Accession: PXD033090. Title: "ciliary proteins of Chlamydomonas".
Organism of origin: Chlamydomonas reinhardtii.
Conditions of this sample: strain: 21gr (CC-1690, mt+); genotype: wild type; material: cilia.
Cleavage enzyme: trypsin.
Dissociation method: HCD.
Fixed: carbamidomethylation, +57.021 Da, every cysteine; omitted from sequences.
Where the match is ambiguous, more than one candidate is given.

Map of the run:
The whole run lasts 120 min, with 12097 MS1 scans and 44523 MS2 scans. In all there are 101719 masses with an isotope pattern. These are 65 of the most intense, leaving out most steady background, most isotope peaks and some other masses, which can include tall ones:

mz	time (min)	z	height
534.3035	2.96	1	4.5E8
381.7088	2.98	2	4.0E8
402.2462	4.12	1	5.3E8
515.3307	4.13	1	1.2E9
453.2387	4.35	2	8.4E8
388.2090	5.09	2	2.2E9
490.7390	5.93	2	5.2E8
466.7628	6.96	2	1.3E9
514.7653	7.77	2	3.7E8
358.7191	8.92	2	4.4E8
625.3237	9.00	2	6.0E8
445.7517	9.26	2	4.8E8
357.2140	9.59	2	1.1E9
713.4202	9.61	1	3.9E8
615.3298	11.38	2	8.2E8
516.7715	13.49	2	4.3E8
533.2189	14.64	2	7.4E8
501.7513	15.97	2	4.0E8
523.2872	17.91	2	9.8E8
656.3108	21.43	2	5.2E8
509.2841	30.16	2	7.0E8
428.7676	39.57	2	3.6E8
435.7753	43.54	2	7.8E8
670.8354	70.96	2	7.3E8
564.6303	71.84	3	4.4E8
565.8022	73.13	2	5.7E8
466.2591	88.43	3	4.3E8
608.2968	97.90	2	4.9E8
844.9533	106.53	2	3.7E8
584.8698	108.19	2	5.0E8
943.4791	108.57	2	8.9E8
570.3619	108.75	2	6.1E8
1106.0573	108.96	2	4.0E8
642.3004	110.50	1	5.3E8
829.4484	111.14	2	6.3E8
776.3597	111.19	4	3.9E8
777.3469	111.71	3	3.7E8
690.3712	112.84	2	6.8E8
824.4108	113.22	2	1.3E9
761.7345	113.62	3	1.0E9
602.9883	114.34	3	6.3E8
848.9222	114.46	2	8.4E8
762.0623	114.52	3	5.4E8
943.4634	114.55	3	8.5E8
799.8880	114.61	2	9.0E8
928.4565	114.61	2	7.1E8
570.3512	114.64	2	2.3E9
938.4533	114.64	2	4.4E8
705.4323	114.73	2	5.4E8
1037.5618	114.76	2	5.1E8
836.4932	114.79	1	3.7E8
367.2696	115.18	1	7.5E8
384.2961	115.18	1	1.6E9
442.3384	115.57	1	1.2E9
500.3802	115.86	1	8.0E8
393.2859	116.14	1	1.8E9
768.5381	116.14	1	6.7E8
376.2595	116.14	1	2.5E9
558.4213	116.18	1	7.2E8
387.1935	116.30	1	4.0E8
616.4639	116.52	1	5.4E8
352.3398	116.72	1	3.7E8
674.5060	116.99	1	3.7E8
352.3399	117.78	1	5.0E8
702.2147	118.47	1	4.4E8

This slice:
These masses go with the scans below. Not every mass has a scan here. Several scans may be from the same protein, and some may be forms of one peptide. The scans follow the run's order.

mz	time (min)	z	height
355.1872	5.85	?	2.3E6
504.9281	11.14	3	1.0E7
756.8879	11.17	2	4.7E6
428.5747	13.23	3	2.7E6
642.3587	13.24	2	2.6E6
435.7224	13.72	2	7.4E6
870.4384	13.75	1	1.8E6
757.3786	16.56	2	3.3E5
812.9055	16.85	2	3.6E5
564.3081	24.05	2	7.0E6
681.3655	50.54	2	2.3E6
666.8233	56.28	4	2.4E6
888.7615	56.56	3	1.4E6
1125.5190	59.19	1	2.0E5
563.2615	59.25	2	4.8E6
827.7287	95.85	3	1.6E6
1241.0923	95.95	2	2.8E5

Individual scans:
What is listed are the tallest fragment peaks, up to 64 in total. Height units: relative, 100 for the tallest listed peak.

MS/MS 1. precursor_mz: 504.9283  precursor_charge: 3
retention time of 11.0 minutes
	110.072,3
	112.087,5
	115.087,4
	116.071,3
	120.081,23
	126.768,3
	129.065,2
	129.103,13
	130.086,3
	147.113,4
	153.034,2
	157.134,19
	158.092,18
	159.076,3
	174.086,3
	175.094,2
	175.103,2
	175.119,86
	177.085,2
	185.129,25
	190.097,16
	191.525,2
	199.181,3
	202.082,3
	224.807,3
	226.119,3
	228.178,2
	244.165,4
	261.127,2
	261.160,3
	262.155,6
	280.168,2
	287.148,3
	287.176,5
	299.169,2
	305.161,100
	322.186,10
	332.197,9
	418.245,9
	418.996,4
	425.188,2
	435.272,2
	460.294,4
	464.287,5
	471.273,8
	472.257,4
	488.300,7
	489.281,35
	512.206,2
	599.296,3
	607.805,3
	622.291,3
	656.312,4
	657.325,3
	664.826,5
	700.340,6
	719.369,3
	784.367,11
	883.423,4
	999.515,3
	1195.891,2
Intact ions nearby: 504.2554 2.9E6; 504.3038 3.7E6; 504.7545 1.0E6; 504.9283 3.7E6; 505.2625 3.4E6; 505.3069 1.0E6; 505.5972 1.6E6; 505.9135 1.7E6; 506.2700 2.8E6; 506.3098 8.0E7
Assignment: LANSGAWRPNQGNK
Posterior probability: 0.99
From: Cilia-and flagella-associated protein 96 (CHLRE_03g146127v5, A8J2Y0)
Marked peaks:
m/z 147.113: y1
m/z 261.160: y2
m/z 657.325: y6
m/z 999.515: y8
m/z 607.805: y11++
m/z 664.826: y12++
m/z 185.129: b2
m/z 299.169: b3
m/z 700.340: b7
m/z 129.103: y1-H2O
m/z 130.086: y1-NH3
m/z 599.296: y11-NH3++
m/z 656.312: y12-NH3++
m/z 157.134: a2
m/z 112.087: imm(R-NH3)

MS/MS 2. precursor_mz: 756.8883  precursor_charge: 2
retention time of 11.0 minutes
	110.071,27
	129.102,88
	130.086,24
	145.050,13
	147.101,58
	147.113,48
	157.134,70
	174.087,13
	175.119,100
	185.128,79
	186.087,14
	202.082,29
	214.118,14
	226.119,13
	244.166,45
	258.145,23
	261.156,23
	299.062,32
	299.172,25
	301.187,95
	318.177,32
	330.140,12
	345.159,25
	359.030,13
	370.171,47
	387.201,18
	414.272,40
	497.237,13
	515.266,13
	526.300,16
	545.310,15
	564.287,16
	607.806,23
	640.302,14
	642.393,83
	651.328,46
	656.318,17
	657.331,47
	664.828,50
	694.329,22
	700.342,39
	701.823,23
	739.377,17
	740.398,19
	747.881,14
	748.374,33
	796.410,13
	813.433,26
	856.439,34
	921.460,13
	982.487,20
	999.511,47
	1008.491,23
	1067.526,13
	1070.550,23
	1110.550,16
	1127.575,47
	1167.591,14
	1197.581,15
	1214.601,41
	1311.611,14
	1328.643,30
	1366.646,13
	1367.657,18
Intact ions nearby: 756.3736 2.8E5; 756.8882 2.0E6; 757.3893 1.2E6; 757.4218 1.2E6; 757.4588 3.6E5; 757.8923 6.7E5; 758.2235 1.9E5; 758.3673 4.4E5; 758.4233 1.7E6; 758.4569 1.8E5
The same neutral mass as scan 1, at another charge and at about the same time. Shared peaks include scan 1's b3, b7, y1, y2, y6, y8, y11++ and y12++.
Assignment: LANSGAWRPNQGNK
Posterior probability: 0.99
From: Cilia-and flagella-associated protein 96 (CHLRE_03g146127v5, A8J2Y0)
Marked peaks:
m/z 147.113: y1
m/z 261.156: y2
m/z 318.177: y3
m/z 657.331: y6
m/z 813.433: y7
m/z 999.511: y8
m/z 1070.550: y9
m/z 1127.575: y10
m/z 564.287: y10++
m/z 1214.601: y11
m/z 607.806: y11++
m/z 1328.643: y12
m/z 664.828: y12++
m/z 185.128: b2
m/z 299.172: b3
m/z 700.342: b7
m/z 856.439: b8
m/z 129.102: y1-H2O
m/z 130.086: y1-NH3
m/z 640.302: y6-NH3
m/z 796.410: y7-NH3
m/z 982.487: y8-NH3
m/z 1110.550: y10-NH3
m/z 1197.581: y11-NH3
m/z 1311.611: y12-NH3
m/z 656.318: y12-NH3++
m/z 497.237: b6-NH3
m/z 157.134: a2
m/z 747.881: precursor-H2O++
m/z 748.374: precursor-NH3++
m/z 174.087: int. NS-CO
m/z 186.087: int. AN
m/z 202.082: int. NS
m/z 330.140: int. ANSG

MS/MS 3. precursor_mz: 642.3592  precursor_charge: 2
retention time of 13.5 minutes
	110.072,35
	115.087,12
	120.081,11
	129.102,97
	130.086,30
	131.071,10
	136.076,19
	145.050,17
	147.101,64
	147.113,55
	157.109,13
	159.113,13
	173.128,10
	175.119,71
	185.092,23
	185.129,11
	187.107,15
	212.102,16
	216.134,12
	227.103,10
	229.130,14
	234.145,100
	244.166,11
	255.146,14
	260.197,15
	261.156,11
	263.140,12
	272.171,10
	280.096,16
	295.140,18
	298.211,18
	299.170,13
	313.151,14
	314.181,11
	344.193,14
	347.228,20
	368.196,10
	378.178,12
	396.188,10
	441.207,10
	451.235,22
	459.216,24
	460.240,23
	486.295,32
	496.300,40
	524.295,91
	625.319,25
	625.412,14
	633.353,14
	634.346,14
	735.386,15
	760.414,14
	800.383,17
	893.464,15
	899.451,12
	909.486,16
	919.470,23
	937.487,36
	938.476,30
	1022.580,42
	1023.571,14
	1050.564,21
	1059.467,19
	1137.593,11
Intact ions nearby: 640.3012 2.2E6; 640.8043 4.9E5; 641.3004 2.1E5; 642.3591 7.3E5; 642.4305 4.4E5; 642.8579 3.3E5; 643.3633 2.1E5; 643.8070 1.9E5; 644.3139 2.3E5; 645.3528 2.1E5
Assignment: RGGPGVPNTTISK
Posterior probability: 0.90
From: Cilia-and flagella-associated protein 96 (CHLRE_03g146127v5, A8J2Y0)
Marked peaks:
m/z 147.113: y1
m/z 234.145: y2
m/z 347.228: y3
m/z 760.414: y7
m/z 524.295: b6
m/z 735.386: b8
m/z 368.196: b8++
m/z 937.487: b10
m/z 1050.564: b11
m/z 1137.593: b12
m/z 129.102: y1-H2O
m/z 130.086: y1-NH3
m/z 216.134: y2-H2O
m/z 919.470: b10-H2O
m/z 460.240: b10-H2O++
m/z 496.300: a6
m/z 909.486: a10
m/z 633.353: precursor-H2O++
m/z 212.102: int. GGP
m/z 295.140: int. PNT-H2O
m/z 313.151: int. PNT

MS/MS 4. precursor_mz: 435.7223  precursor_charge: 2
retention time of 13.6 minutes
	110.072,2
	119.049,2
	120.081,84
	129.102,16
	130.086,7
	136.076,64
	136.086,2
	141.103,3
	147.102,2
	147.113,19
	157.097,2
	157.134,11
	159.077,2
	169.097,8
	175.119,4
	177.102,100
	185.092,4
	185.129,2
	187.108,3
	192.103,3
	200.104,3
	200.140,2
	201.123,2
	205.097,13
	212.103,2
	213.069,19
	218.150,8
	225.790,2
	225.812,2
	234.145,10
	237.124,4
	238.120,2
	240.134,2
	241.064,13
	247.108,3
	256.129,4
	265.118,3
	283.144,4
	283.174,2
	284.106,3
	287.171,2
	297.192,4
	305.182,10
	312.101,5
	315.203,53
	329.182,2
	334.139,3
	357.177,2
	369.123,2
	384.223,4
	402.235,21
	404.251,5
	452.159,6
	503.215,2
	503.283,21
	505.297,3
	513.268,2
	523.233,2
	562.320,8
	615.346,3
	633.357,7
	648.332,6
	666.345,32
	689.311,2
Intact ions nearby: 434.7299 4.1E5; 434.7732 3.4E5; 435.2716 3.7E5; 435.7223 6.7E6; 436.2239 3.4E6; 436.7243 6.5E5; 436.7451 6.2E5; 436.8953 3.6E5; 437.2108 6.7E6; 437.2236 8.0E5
Assignment: GFYTSPAK
Posterior probability: 0.99
From: Cilia-and flagella-associated protein 96 (CHLRE_03g146127v5, A8J2Y0)
Marked peaks:
m/z 147.113: y1
m/z 218.150: y2
m/z 315.203: y3
m/z 402.235: y4
m/z 503.283: y5
m/z 666.345: y6
m/z 205.097: b2
m/z 129.102: y1-H2O
m/z 130.086: y1-NH3
m/z 200.140: y2-H2O
m/z 201.123: y2-NH3
m/z 297.192: y3-H2O
m/z 384.223: y4-H2O
m/z 648.332: y6-H2O
m/z 177.102: a2
m/z 141.103: int. PA-CO
m/z 157.097: int. SP-CO
m/z 169.097: int. PA
m/z 185.092: int. SP
m/z 237.124: int. YT-CO
m/z 238.120: int. SPA-H2O
m/z 247.108: int. YT-H2O
m/z 256.129: int. SPA
m/z 265.118: int. YT
m/z 357.177: int. TSPA
m/z 120.081: imm(F)
m/z 136.076: imm(Y)

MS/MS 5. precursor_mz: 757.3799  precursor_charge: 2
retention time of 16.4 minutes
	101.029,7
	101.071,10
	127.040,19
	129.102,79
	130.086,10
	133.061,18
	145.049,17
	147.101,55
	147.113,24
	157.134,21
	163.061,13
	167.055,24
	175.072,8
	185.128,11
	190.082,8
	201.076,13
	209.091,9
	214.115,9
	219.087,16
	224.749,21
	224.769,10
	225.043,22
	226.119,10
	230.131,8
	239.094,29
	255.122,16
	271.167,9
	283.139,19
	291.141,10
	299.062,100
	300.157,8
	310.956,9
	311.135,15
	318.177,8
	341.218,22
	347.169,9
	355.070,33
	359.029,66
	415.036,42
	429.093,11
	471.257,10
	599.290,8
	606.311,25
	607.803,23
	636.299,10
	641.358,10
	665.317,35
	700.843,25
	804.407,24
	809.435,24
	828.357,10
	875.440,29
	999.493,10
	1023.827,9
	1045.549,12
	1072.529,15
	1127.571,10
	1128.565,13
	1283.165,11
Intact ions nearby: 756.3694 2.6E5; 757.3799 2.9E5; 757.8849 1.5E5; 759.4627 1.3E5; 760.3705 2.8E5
Against scan 1, the neutral mass is about 0.98 Da heavier. The peaks in common include scan 1's b2, y1 and y11++. Moved by the same mass, divided by the ion's charge: that scan's b3 to 300.157, y12++ to 665.317.
Assignment: LAN[Deamidated]SGAWRPNQGNK
Posterior probability: 0.99
From: Cilia-and flagella-associated protein 96 (CHLRE_03g146127v5, A8J2Y0)
Marked peaks:
m/z 147.113: y1
m/z 318.177: y3
m/z 1127.571: y10
m/z 607.803: y11++
m/z 665.317: y12++
m/z 700.843: y13++
m/z 185.128: b2
m/z 300.157: b3
m/z 129.102: y1-H2O
m/z 130.086: y1-NH3
m/z 599.290: y11-NH3++
m/z 157.134: a2
m/z 101.071: imm(Q)
m/z 1128.565: y10 13C

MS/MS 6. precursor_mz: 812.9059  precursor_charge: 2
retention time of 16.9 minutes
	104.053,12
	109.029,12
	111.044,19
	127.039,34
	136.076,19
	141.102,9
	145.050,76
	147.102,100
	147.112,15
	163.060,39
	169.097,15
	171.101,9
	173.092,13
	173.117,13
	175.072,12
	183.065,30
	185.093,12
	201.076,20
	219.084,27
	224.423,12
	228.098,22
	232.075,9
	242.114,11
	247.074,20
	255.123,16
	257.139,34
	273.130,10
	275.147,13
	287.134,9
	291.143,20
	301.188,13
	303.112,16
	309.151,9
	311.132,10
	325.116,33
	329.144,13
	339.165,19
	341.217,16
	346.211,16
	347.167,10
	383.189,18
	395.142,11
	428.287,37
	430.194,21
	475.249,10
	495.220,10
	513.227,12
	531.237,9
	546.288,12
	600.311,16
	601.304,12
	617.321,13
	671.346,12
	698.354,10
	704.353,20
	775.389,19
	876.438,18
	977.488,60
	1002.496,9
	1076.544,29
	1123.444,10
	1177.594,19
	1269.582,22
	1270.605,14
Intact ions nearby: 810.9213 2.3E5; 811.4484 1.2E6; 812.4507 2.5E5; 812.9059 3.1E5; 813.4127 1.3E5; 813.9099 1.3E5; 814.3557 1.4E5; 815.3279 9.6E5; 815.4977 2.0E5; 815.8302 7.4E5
Assignment: SSATTTVTTASAAEAQK
Posterior probability: 0.99
From: Ion transport domain-containing protein (CHLRE_10g444850v5, A0A2K3DAR0)
Marked peaks:
m/z 147.112: y1
m/z 346.211: y3
m/z 475.249: y4
m/z 546.288: y5
m/z 617.321: y6
m/z 704.353: y7
m/z 775.389: y8
m/z 876.438: y9
m/z 977.488: y10
m/z 1076.544: y11
m/z 1177.594: y12
m/z 175.072: b2
m/z 228.098: b3-H2O
m/z 329.144: b4-H2O
m/z 430.194: b5-H2O
m/z 531.237: b6-H2O

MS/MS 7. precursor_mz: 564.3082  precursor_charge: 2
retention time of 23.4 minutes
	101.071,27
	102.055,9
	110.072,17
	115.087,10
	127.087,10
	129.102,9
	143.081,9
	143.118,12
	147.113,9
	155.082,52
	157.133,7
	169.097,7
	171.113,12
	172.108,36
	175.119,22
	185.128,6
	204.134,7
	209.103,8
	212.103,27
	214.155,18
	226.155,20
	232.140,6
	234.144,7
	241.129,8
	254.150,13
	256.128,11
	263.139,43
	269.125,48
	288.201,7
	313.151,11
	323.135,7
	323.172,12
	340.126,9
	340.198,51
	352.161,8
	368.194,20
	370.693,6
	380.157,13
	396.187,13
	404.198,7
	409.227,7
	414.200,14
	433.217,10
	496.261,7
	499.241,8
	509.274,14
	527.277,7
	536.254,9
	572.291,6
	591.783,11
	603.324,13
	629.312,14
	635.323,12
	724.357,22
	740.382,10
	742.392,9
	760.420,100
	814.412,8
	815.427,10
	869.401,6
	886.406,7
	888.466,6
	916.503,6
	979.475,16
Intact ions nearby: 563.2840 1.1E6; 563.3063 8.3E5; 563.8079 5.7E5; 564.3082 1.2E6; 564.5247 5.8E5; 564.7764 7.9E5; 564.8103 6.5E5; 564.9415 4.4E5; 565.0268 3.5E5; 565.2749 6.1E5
Compared with scan 3, the neutral mass is about 156.10 Da lighter. Shared peaks include scan 3's y1, y2 and y7. Moved by the same mass: that scan's b6 to 368.194 (b5 here).
Assignment: GGPGVPNTTISK
Posterior probability: 0.90
From: Cilia-and flagella-associated protein 96 (CHLRE_03g146127v5, A8J2Y0)
Marked peaks:
m/z 147.113: y1
m/z 234.144: y2
m/z 760.420: y7
m/z 916.503: y9
m/z 212.103: b3
m/z 269.125: b4
m/z 368.194: b5
m/z 129.102: y1-H2O
m/z 241.129: a4
m/z 340.198: a5
m/z 254.150: int. PGV
m/z 313.151: int. PNT
m/z 414.200: int. PNTT

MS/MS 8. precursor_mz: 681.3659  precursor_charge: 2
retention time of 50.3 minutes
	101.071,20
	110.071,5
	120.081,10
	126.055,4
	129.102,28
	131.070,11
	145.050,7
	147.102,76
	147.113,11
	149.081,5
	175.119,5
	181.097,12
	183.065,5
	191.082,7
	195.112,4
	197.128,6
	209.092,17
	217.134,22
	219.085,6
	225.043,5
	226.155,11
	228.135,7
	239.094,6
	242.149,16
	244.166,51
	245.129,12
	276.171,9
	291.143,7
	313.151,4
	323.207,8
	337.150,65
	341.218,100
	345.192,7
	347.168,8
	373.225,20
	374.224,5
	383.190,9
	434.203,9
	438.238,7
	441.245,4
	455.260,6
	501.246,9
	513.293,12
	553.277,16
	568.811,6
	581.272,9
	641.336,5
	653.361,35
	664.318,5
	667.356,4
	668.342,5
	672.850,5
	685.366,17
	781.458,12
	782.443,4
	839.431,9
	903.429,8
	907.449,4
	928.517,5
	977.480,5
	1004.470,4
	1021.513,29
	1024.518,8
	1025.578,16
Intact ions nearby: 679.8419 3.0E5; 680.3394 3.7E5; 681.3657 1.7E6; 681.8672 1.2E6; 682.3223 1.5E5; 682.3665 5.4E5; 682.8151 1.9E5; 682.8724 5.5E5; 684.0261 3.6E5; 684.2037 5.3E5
Assignment: [Gln->pyro-Glu]-QPQPFKPTNPPK
Posterior probability: 0.99
From: Cilia-and flagella-associated protein 96 (CHLRE_03g146127v5, A8J2Y0)
Marked peaks:
m/z 147.113: y1
m/z 244.166: y2
m/z 341.218: y3
m/z 455.260: y4
m/z 653.361: y6
m/z 781.458: y7
m/z 928.517: y8
m/z 1025.578: y9
m/z 513.293: y9++
m/z 209.092: b2
m/z 337.150: b3
m/z 434.203: b4
m/z 581.272: b5
m/z 1021.513: b9
m/z 129.102: y1-H2O
m/z 226.155: y2-H2O
m/z 323.207: y3-H2O
m/z 438.238: y4-NH3
m/z 568.811: y10-NH3++
m/z 191.082: b2-H2O
m/z 181.097: a2
m/z 553.277: a5
m/z 672.850: precursor-NH3++
m/z 195.112: int. PP
m/z 217.134: int. PF-CO
m/z 245.129: int. PF
m/z 276.171: int. FK
m/z 313.151: int. PTN
m/z 373.225: int. PFK
m/z 441.245: int. KPTN
m/z 685.366: int. PFKPTN
m/z 101.071: imm(Q)
m/z 120.081: imm(F)

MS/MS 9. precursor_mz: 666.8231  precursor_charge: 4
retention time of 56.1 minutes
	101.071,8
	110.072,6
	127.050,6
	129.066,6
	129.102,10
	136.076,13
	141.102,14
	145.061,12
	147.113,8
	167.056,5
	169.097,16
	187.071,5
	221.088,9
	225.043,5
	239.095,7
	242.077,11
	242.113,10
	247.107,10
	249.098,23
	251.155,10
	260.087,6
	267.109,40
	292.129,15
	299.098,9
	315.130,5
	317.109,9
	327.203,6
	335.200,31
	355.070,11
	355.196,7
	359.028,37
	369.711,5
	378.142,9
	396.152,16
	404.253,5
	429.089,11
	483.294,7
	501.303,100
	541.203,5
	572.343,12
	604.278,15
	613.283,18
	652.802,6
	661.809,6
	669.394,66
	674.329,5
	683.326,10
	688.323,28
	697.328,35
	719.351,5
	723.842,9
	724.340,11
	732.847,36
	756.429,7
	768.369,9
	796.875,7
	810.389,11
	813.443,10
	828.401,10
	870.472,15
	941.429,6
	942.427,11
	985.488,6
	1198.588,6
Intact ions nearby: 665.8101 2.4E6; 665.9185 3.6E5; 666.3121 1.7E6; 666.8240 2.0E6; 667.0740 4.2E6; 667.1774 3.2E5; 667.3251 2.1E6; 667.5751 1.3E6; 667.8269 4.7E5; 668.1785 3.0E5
Assignment: EHEYLRPGGEGPAAAGSDGGSPAPGSLK
Posterior probability: 0.99
From: Cilia-and flagella-associated protein 96 (CHLRE_03g146127v5, A8J2Y0)
Marked peaks:
m/z 147.113: y1
m/z 404.253: y4
m/z 501.303: y5
m/z 251.155: y5++
m/z 572.343: y6
m/z 669.394: y7
m/z 335.200: y7++
m/z 756.429: y8
m/z 813.443: y9
m/z 870.472: y10
m/z 985.488: y11
m/z 267.109: b2
m/z 396.152: b3
m/z 828.401: b6
m/z 613.283: b11++
m/z 661.809: b12++
m/z 697.328: b13++
m/z 732.847: b14++
m/z 768.369: b15++
m/z 796.875: b16++
m/z 129.102: y1-H2O
m/z 483.294: y5-H2O
m/z 369.711: y8-H2O++
m/z 249.098: b2-H2O
m/z 378.142: b3-H2O
m/z 541.203: b4-H2O
m/z 810.389: b6-H2O
m/z 604.278: b11-H2O++
m/z 652.802: b12-H2O++
m/z 688.323: b13-H2O++
m/z 723.842: b14-H2O++
m/z 724.340: b14-NH3++
m/z 101.071: int. AG-CO
m/z 127.050: int. GS-H2O
m/z 129.066: int. AG
m/z 141.102: int. PA-CO
m/z 145.061: int. GS
m/z 169.097: int. PA
m/z 187.071: int. GE
m/z 242.077: int. GSD-H2O
m/z 242.113: int. GSP
m/z 260.087: int. GSD
m/z 317.109: int. GSDG
m/z 355.196: int. PGSL
m/z 110.072: imm(H)
m/z 136.076: imm(Y)

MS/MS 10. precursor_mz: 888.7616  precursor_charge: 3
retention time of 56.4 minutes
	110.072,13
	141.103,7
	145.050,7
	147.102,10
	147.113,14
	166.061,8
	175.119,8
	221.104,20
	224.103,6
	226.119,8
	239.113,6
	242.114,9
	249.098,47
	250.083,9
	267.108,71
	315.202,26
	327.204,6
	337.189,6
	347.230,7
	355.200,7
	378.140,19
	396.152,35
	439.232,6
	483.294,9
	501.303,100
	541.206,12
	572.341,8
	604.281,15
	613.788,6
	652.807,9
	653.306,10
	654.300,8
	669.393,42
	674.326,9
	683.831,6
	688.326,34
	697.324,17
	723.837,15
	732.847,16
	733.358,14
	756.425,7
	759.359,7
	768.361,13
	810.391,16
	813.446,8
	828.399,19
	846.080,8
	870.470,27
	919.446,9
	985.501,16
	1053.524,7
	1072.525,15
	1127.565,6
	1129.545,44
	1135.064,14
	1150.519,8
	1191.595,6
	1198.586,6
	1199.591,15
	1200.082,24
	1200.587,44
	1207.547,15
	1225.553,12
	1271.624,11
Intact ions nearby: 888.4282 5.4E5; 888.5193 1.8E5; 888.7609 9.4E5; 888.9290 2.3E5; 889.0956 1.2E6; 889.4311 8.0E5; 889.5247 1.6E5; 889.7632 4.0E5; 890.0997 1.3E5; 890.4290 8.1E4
Same neutral mass as scan 9, at another charge and at about the same time. Shared peaks include that scan's y1, y5, y6, y7, y8, y9, y10 and y11.
Assignment: EHEYLRPGGEGPAAAGSDGGSPAPGSLK
Posterior probability: 0.99
From: Cilia-and flagella-associated protein 96 (CHLRE_03g146127v5, A8J2Y0)
Marked peaks:
m/z 147.113: y1
m/z 347.230: y3
m/z 501.303: y5
m/z 572.341: y6
m/z 669.393: y7
m/z 756.425: y8
m/z 813.446: y9
m/z 870.470: y10
m/z 985.501: y11
m/z 1072.525: y12
m/z 1129.545: y13
m/z 1200.587: y14
m/z 1271.624: y15
m/z 1053.524: y24++
m/z 1135.064: y25++
m/z 1199.591: y26++
m/z 267.108: b2
m/z 396.152: b3
m/z 828.399: b6
m/z 1225.553: b11
m/z 697.324: b13++
m/z 732.847: b14++
m/z 768.361: b15++
m/z 483.294: y5-H2O
m/z 249.098: b2-H2O
m/z 378.140: b3-H2O
m/z 541.206: b4-H2O
m/z 810.391: b6-H2O
m/z 1150.519: b10-H2O
m/z 1207.547: b11-H2O
m/z 604.281: b11-H2O++
m/z 652.807: b12-H2O++
m/z 688.326: b13-H2O++
m/z 723.837: b14-H2O++
m/z 759.359: b15-H2O++
m/z 239.113: a2
m/z 224.103: int. GSP-H2O
m/z 226.119: int. GPA
m/z 242.114: int. GSP
m/z 355.200: int. PGSL
m/z 110.072: imm(H)
m/z 653.306: b12-H2O++ 13C
m/z 1200.082: y26++ 13C

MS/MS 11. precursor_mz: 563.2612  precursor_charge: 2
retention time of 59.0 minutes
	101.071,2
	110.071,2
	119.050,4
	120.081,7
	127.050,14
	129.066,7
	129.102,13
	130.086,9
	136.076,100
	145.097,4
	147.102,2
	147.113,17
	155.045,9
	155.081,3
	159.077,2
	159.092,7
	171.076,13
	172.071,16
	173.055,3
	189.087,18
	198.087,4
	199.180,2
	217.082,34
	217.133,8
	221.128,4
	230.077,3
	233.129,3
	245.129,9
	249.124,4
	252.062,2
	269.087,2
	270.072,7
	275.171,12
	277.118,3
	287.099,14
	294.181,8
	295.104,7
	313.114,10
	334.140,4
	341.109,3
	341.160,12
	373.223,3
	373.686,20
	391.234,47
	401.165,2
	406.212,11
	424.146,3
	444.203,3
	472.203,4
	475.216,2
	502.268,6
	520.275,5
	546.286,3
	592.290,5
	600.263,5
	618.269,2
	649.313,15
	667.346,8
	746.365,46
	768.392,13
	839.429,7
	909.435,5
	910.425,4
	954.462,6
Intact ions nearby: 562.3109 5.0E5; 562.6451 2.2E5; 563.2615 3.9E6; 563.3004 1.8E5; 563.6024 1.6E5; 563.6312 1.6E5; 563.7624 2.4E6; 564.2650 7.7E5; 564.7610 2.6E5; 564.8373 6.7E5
Assignment: GNDATFEPFK
Posterior probability: 0.90
From: Cilia-and flagella-associated protein 96 (CHLRE_03g146127v5, A8J2Y0)
Marked peaks:
m/z 147.113: y1
m/z 294.181: y2
m/z 391.234: y3
m/z 520.275: y4
m/z 667.346: y5
m/z 768.392: y6
m/z 839.429: y7
m/z 954.462: y8
m/z 172.071: b2
m/z 287.099: b3
m/z 129.102: y1-H2O
m/z 130.086: y1-NH3
m/z 373.223: y3-H2O
m/z 502.268: y4-H2O
m/z 155.045: b2-NH3
m/z 269.087: b3-H2O
m/z 270.072: b3-NH3
m/z 341.109: b4-NH3
m/z 475.216: int. TFEP
m/z 120.081: imm(F)

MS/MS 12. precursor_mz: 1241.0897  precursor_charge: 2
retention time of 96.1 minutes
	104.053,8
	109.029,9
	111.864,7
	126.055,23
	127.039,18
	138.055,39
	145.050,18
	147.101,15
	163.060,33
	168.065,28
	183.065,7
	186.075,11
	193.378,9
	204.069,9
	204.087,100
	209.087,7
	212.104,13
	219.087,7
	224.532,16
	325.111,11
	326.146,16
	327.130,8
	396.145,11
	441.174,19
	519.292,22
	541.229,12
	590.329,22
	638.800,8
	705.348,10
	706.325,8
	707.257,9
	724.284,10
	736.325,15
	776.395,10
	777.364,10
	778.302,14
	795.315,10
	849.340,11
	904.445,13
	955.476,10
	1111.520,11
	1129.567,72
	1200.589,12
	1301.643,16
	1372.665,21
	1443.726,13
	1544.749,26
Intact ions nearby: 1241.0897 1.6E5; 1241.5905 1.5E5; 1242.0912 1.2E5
Assignment: DPNNPDAAAATAATAPGAGAADAGPAFK
Posterior probability: 0.99
From: Cilia-and flagella-associated protein 96 (CHLRE_03g146127v5, A8J2Y0)
Marked peaks:
m/z 519.292: y5
m/z 590.329: y6
m/z 705.348: y7
m/z 776.395: y8
m/z 904.445: y10
m/z 1129.567: y13
m/z 1200.589: y14
m/z 1301.643: y15
m/z 1372.665: y16
m/z 1443.726: y17
m/z 1544.749: y18
m/z 327.130: b3
m/z 441.174: b4
m/z 724.284: b7
m/z 795.315: b8
m/z 707.257: b7-NH3
m/z 778.302: b8-NH3
m/z 849.340: b9-NH3
m/z 326.146: int. PNN

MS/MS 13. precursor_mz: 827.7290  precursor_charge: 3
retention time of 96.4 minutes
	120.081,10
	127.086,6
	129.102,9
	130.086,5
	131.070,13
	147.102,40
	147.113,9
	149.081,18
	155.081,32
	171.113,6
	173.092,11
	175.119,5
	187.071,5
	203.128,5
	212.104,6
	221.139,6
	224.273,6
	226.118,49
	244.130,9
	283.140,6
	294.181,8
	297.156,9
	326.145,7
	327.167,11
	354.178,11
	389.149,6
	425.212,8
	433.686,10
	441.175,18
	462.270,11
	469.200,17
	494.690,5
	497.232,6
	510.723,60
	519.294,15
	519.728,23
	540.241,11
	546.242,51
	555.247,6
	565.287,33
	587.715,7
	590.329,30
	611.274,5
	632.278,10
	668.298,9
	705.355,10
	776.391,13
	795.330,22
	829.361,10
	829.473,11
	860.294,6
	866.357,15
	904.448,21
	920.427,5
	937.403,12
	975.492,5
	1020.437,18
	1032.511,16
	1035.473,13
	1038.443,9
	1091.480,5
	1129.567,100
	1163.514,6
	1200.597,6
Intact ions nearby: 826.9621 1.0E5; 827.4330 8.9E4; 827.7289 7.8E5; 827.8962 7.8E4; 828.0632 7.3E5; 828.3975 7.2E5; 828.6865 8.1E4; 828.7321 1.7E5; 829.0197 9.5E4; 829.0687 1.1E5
The same neutral mass as scan 12, at another charge and at about the same time. Recurring here: scan 12's b8, y5, y6, y7, y8, y10, y13 and y14.
Assignment: DPNNPDAAAATAATAPGAGAADAGPAFK
Posterior probability: 0.99
From: Cilia-and flagella-associated protein 96 (CHLRE_03g146127v5, A8J2Y0)
Marked peaks:
m/z 147.113: y1
m/z 294.181: y2
m/z 462.270: y4
m/z 519.294: y5
m/z 590.329: y6
m/z 705.355: y7
m/z 776.391: y8
m/z 904.448: y10
m/z 975.492: y11
m/z 1032.511: y12
m/z 1129.567: y13
m/z 565.287: y13++
m/z 1200.597: y14
m/z 441.175: b4
m/z 795.330: b8
m/z 866.357: b9
m/z 937.403: b10
m/z 1038.443: b11
m/z 129.102: y1-H2O
m/z 130.086: y1-NH3
m/z 1020.437: b11-H2O
m/z 1091.480: b12-H2O
m/z 1163.514: b13-NH3
m/z 127.086: int. PG-CO
m/z 155.081: int. PG
m/z 173.092: int. AT
m/z 187.071: int. DA
m/z 212.104: int. PN
m/z 226.118: int. APG
m/z 244.130: int. AAT
m/z 283.140: int. PGAG
m/z 297.156: int. APGA
m/z 326.145: int. PNN
m/z 327.167: int. TAPG
m/z 354.178: int. PGAGA
m/z 425.212: int. PGAGAA
m/z 497.232: int. PDAAAA
m/z 120.081: imm(F)

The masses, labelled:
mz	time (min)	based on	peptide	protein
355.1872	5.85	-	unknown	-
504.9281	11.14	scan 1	LANSGAWRPNQGNK	Cilia-and flagella-associated protein 96 (A8J2Y0)
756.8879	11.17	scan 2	LANSGAWRPNQGNK	Cilia-and flagella-associated protein 96 (A8J2Y0)
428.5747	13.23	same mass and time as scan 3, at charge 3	RGGPGVPNTTISK	Cilia-and flagella-associated protein 96 (A8J2Y0)
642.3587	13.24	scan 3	RGGPGVPNTTISK	Cilia-and flagella-associated protein 96 (A8J2Y0)
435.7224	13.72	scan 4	GFYTSPAK	Cilia-and flagella-associated protein 96 (A8J2Y0)
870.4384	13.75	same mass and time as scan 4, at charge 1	GFYTSPAK	Cilia-and flagella-associated protein 96 (A8J2Y0)
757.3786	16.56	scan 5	LAN[Deamidated]SGAWRPNQGNK	Cilia-and flagella-associated protein 96 (A8J2Y0)
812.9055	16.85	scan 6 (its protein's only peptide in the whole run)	SSATTTVTTASAAEAQK	Ion transport domain-containing protein (A0A2K3DAR0) (rests on one peptide)
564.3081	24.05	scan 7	GGPGVPNTTISK	Cilia-and flagella-associated protein 96 (A8J2Y0)
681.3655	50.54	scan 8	[Gln->pyro-Glu]-QPQPFKPTNPPK	Cilia-and flagella-associated protein 96 (A8J2Y0)
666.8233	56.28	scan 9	EHEYLRPGGEGPAAAGSDGGSPAPGSLK	Cilia-and flagella-associated protein 96 (A8J2Y0)
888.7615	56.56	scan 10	EHEYLRPGGEGPAAAGSDGGSPAPGSLK	Cilia-and flagella-associated protein 96 (A8J2Y0)
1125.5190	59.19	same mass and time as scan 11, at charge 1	GNDATFEPFK	Cilia-and flagella-associated protein 96 (A8J2Y0)
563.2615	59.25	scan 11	GNDATFEPFK	Cilia-and flagella-associated protein 96 (A8J2Y0)
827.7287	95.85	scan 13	DPNNPDAAAATAATAPGAGAADAGPAFK	Cilia-and flagella-associated protein 96 (A8J2Y0)
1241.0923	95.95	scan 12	DPNNPDAAAATAATAPGAGAADAGPAFK	Cilia-and flagella-associated protein 96 (A8J2Y0)

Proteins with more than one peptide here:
- Scans 1, 2, 3, 4, 5, 7, 8, 9, 10, 11, 12 and 13: 8 peptides of Cilia-and flagella-associated protein 96 (CHLRE_03g146127v5, A8J2Y0). These scans cover residues 10-37, 64-73, 151-158, 208-232, 254-281 and 319-332 of its 345 residues.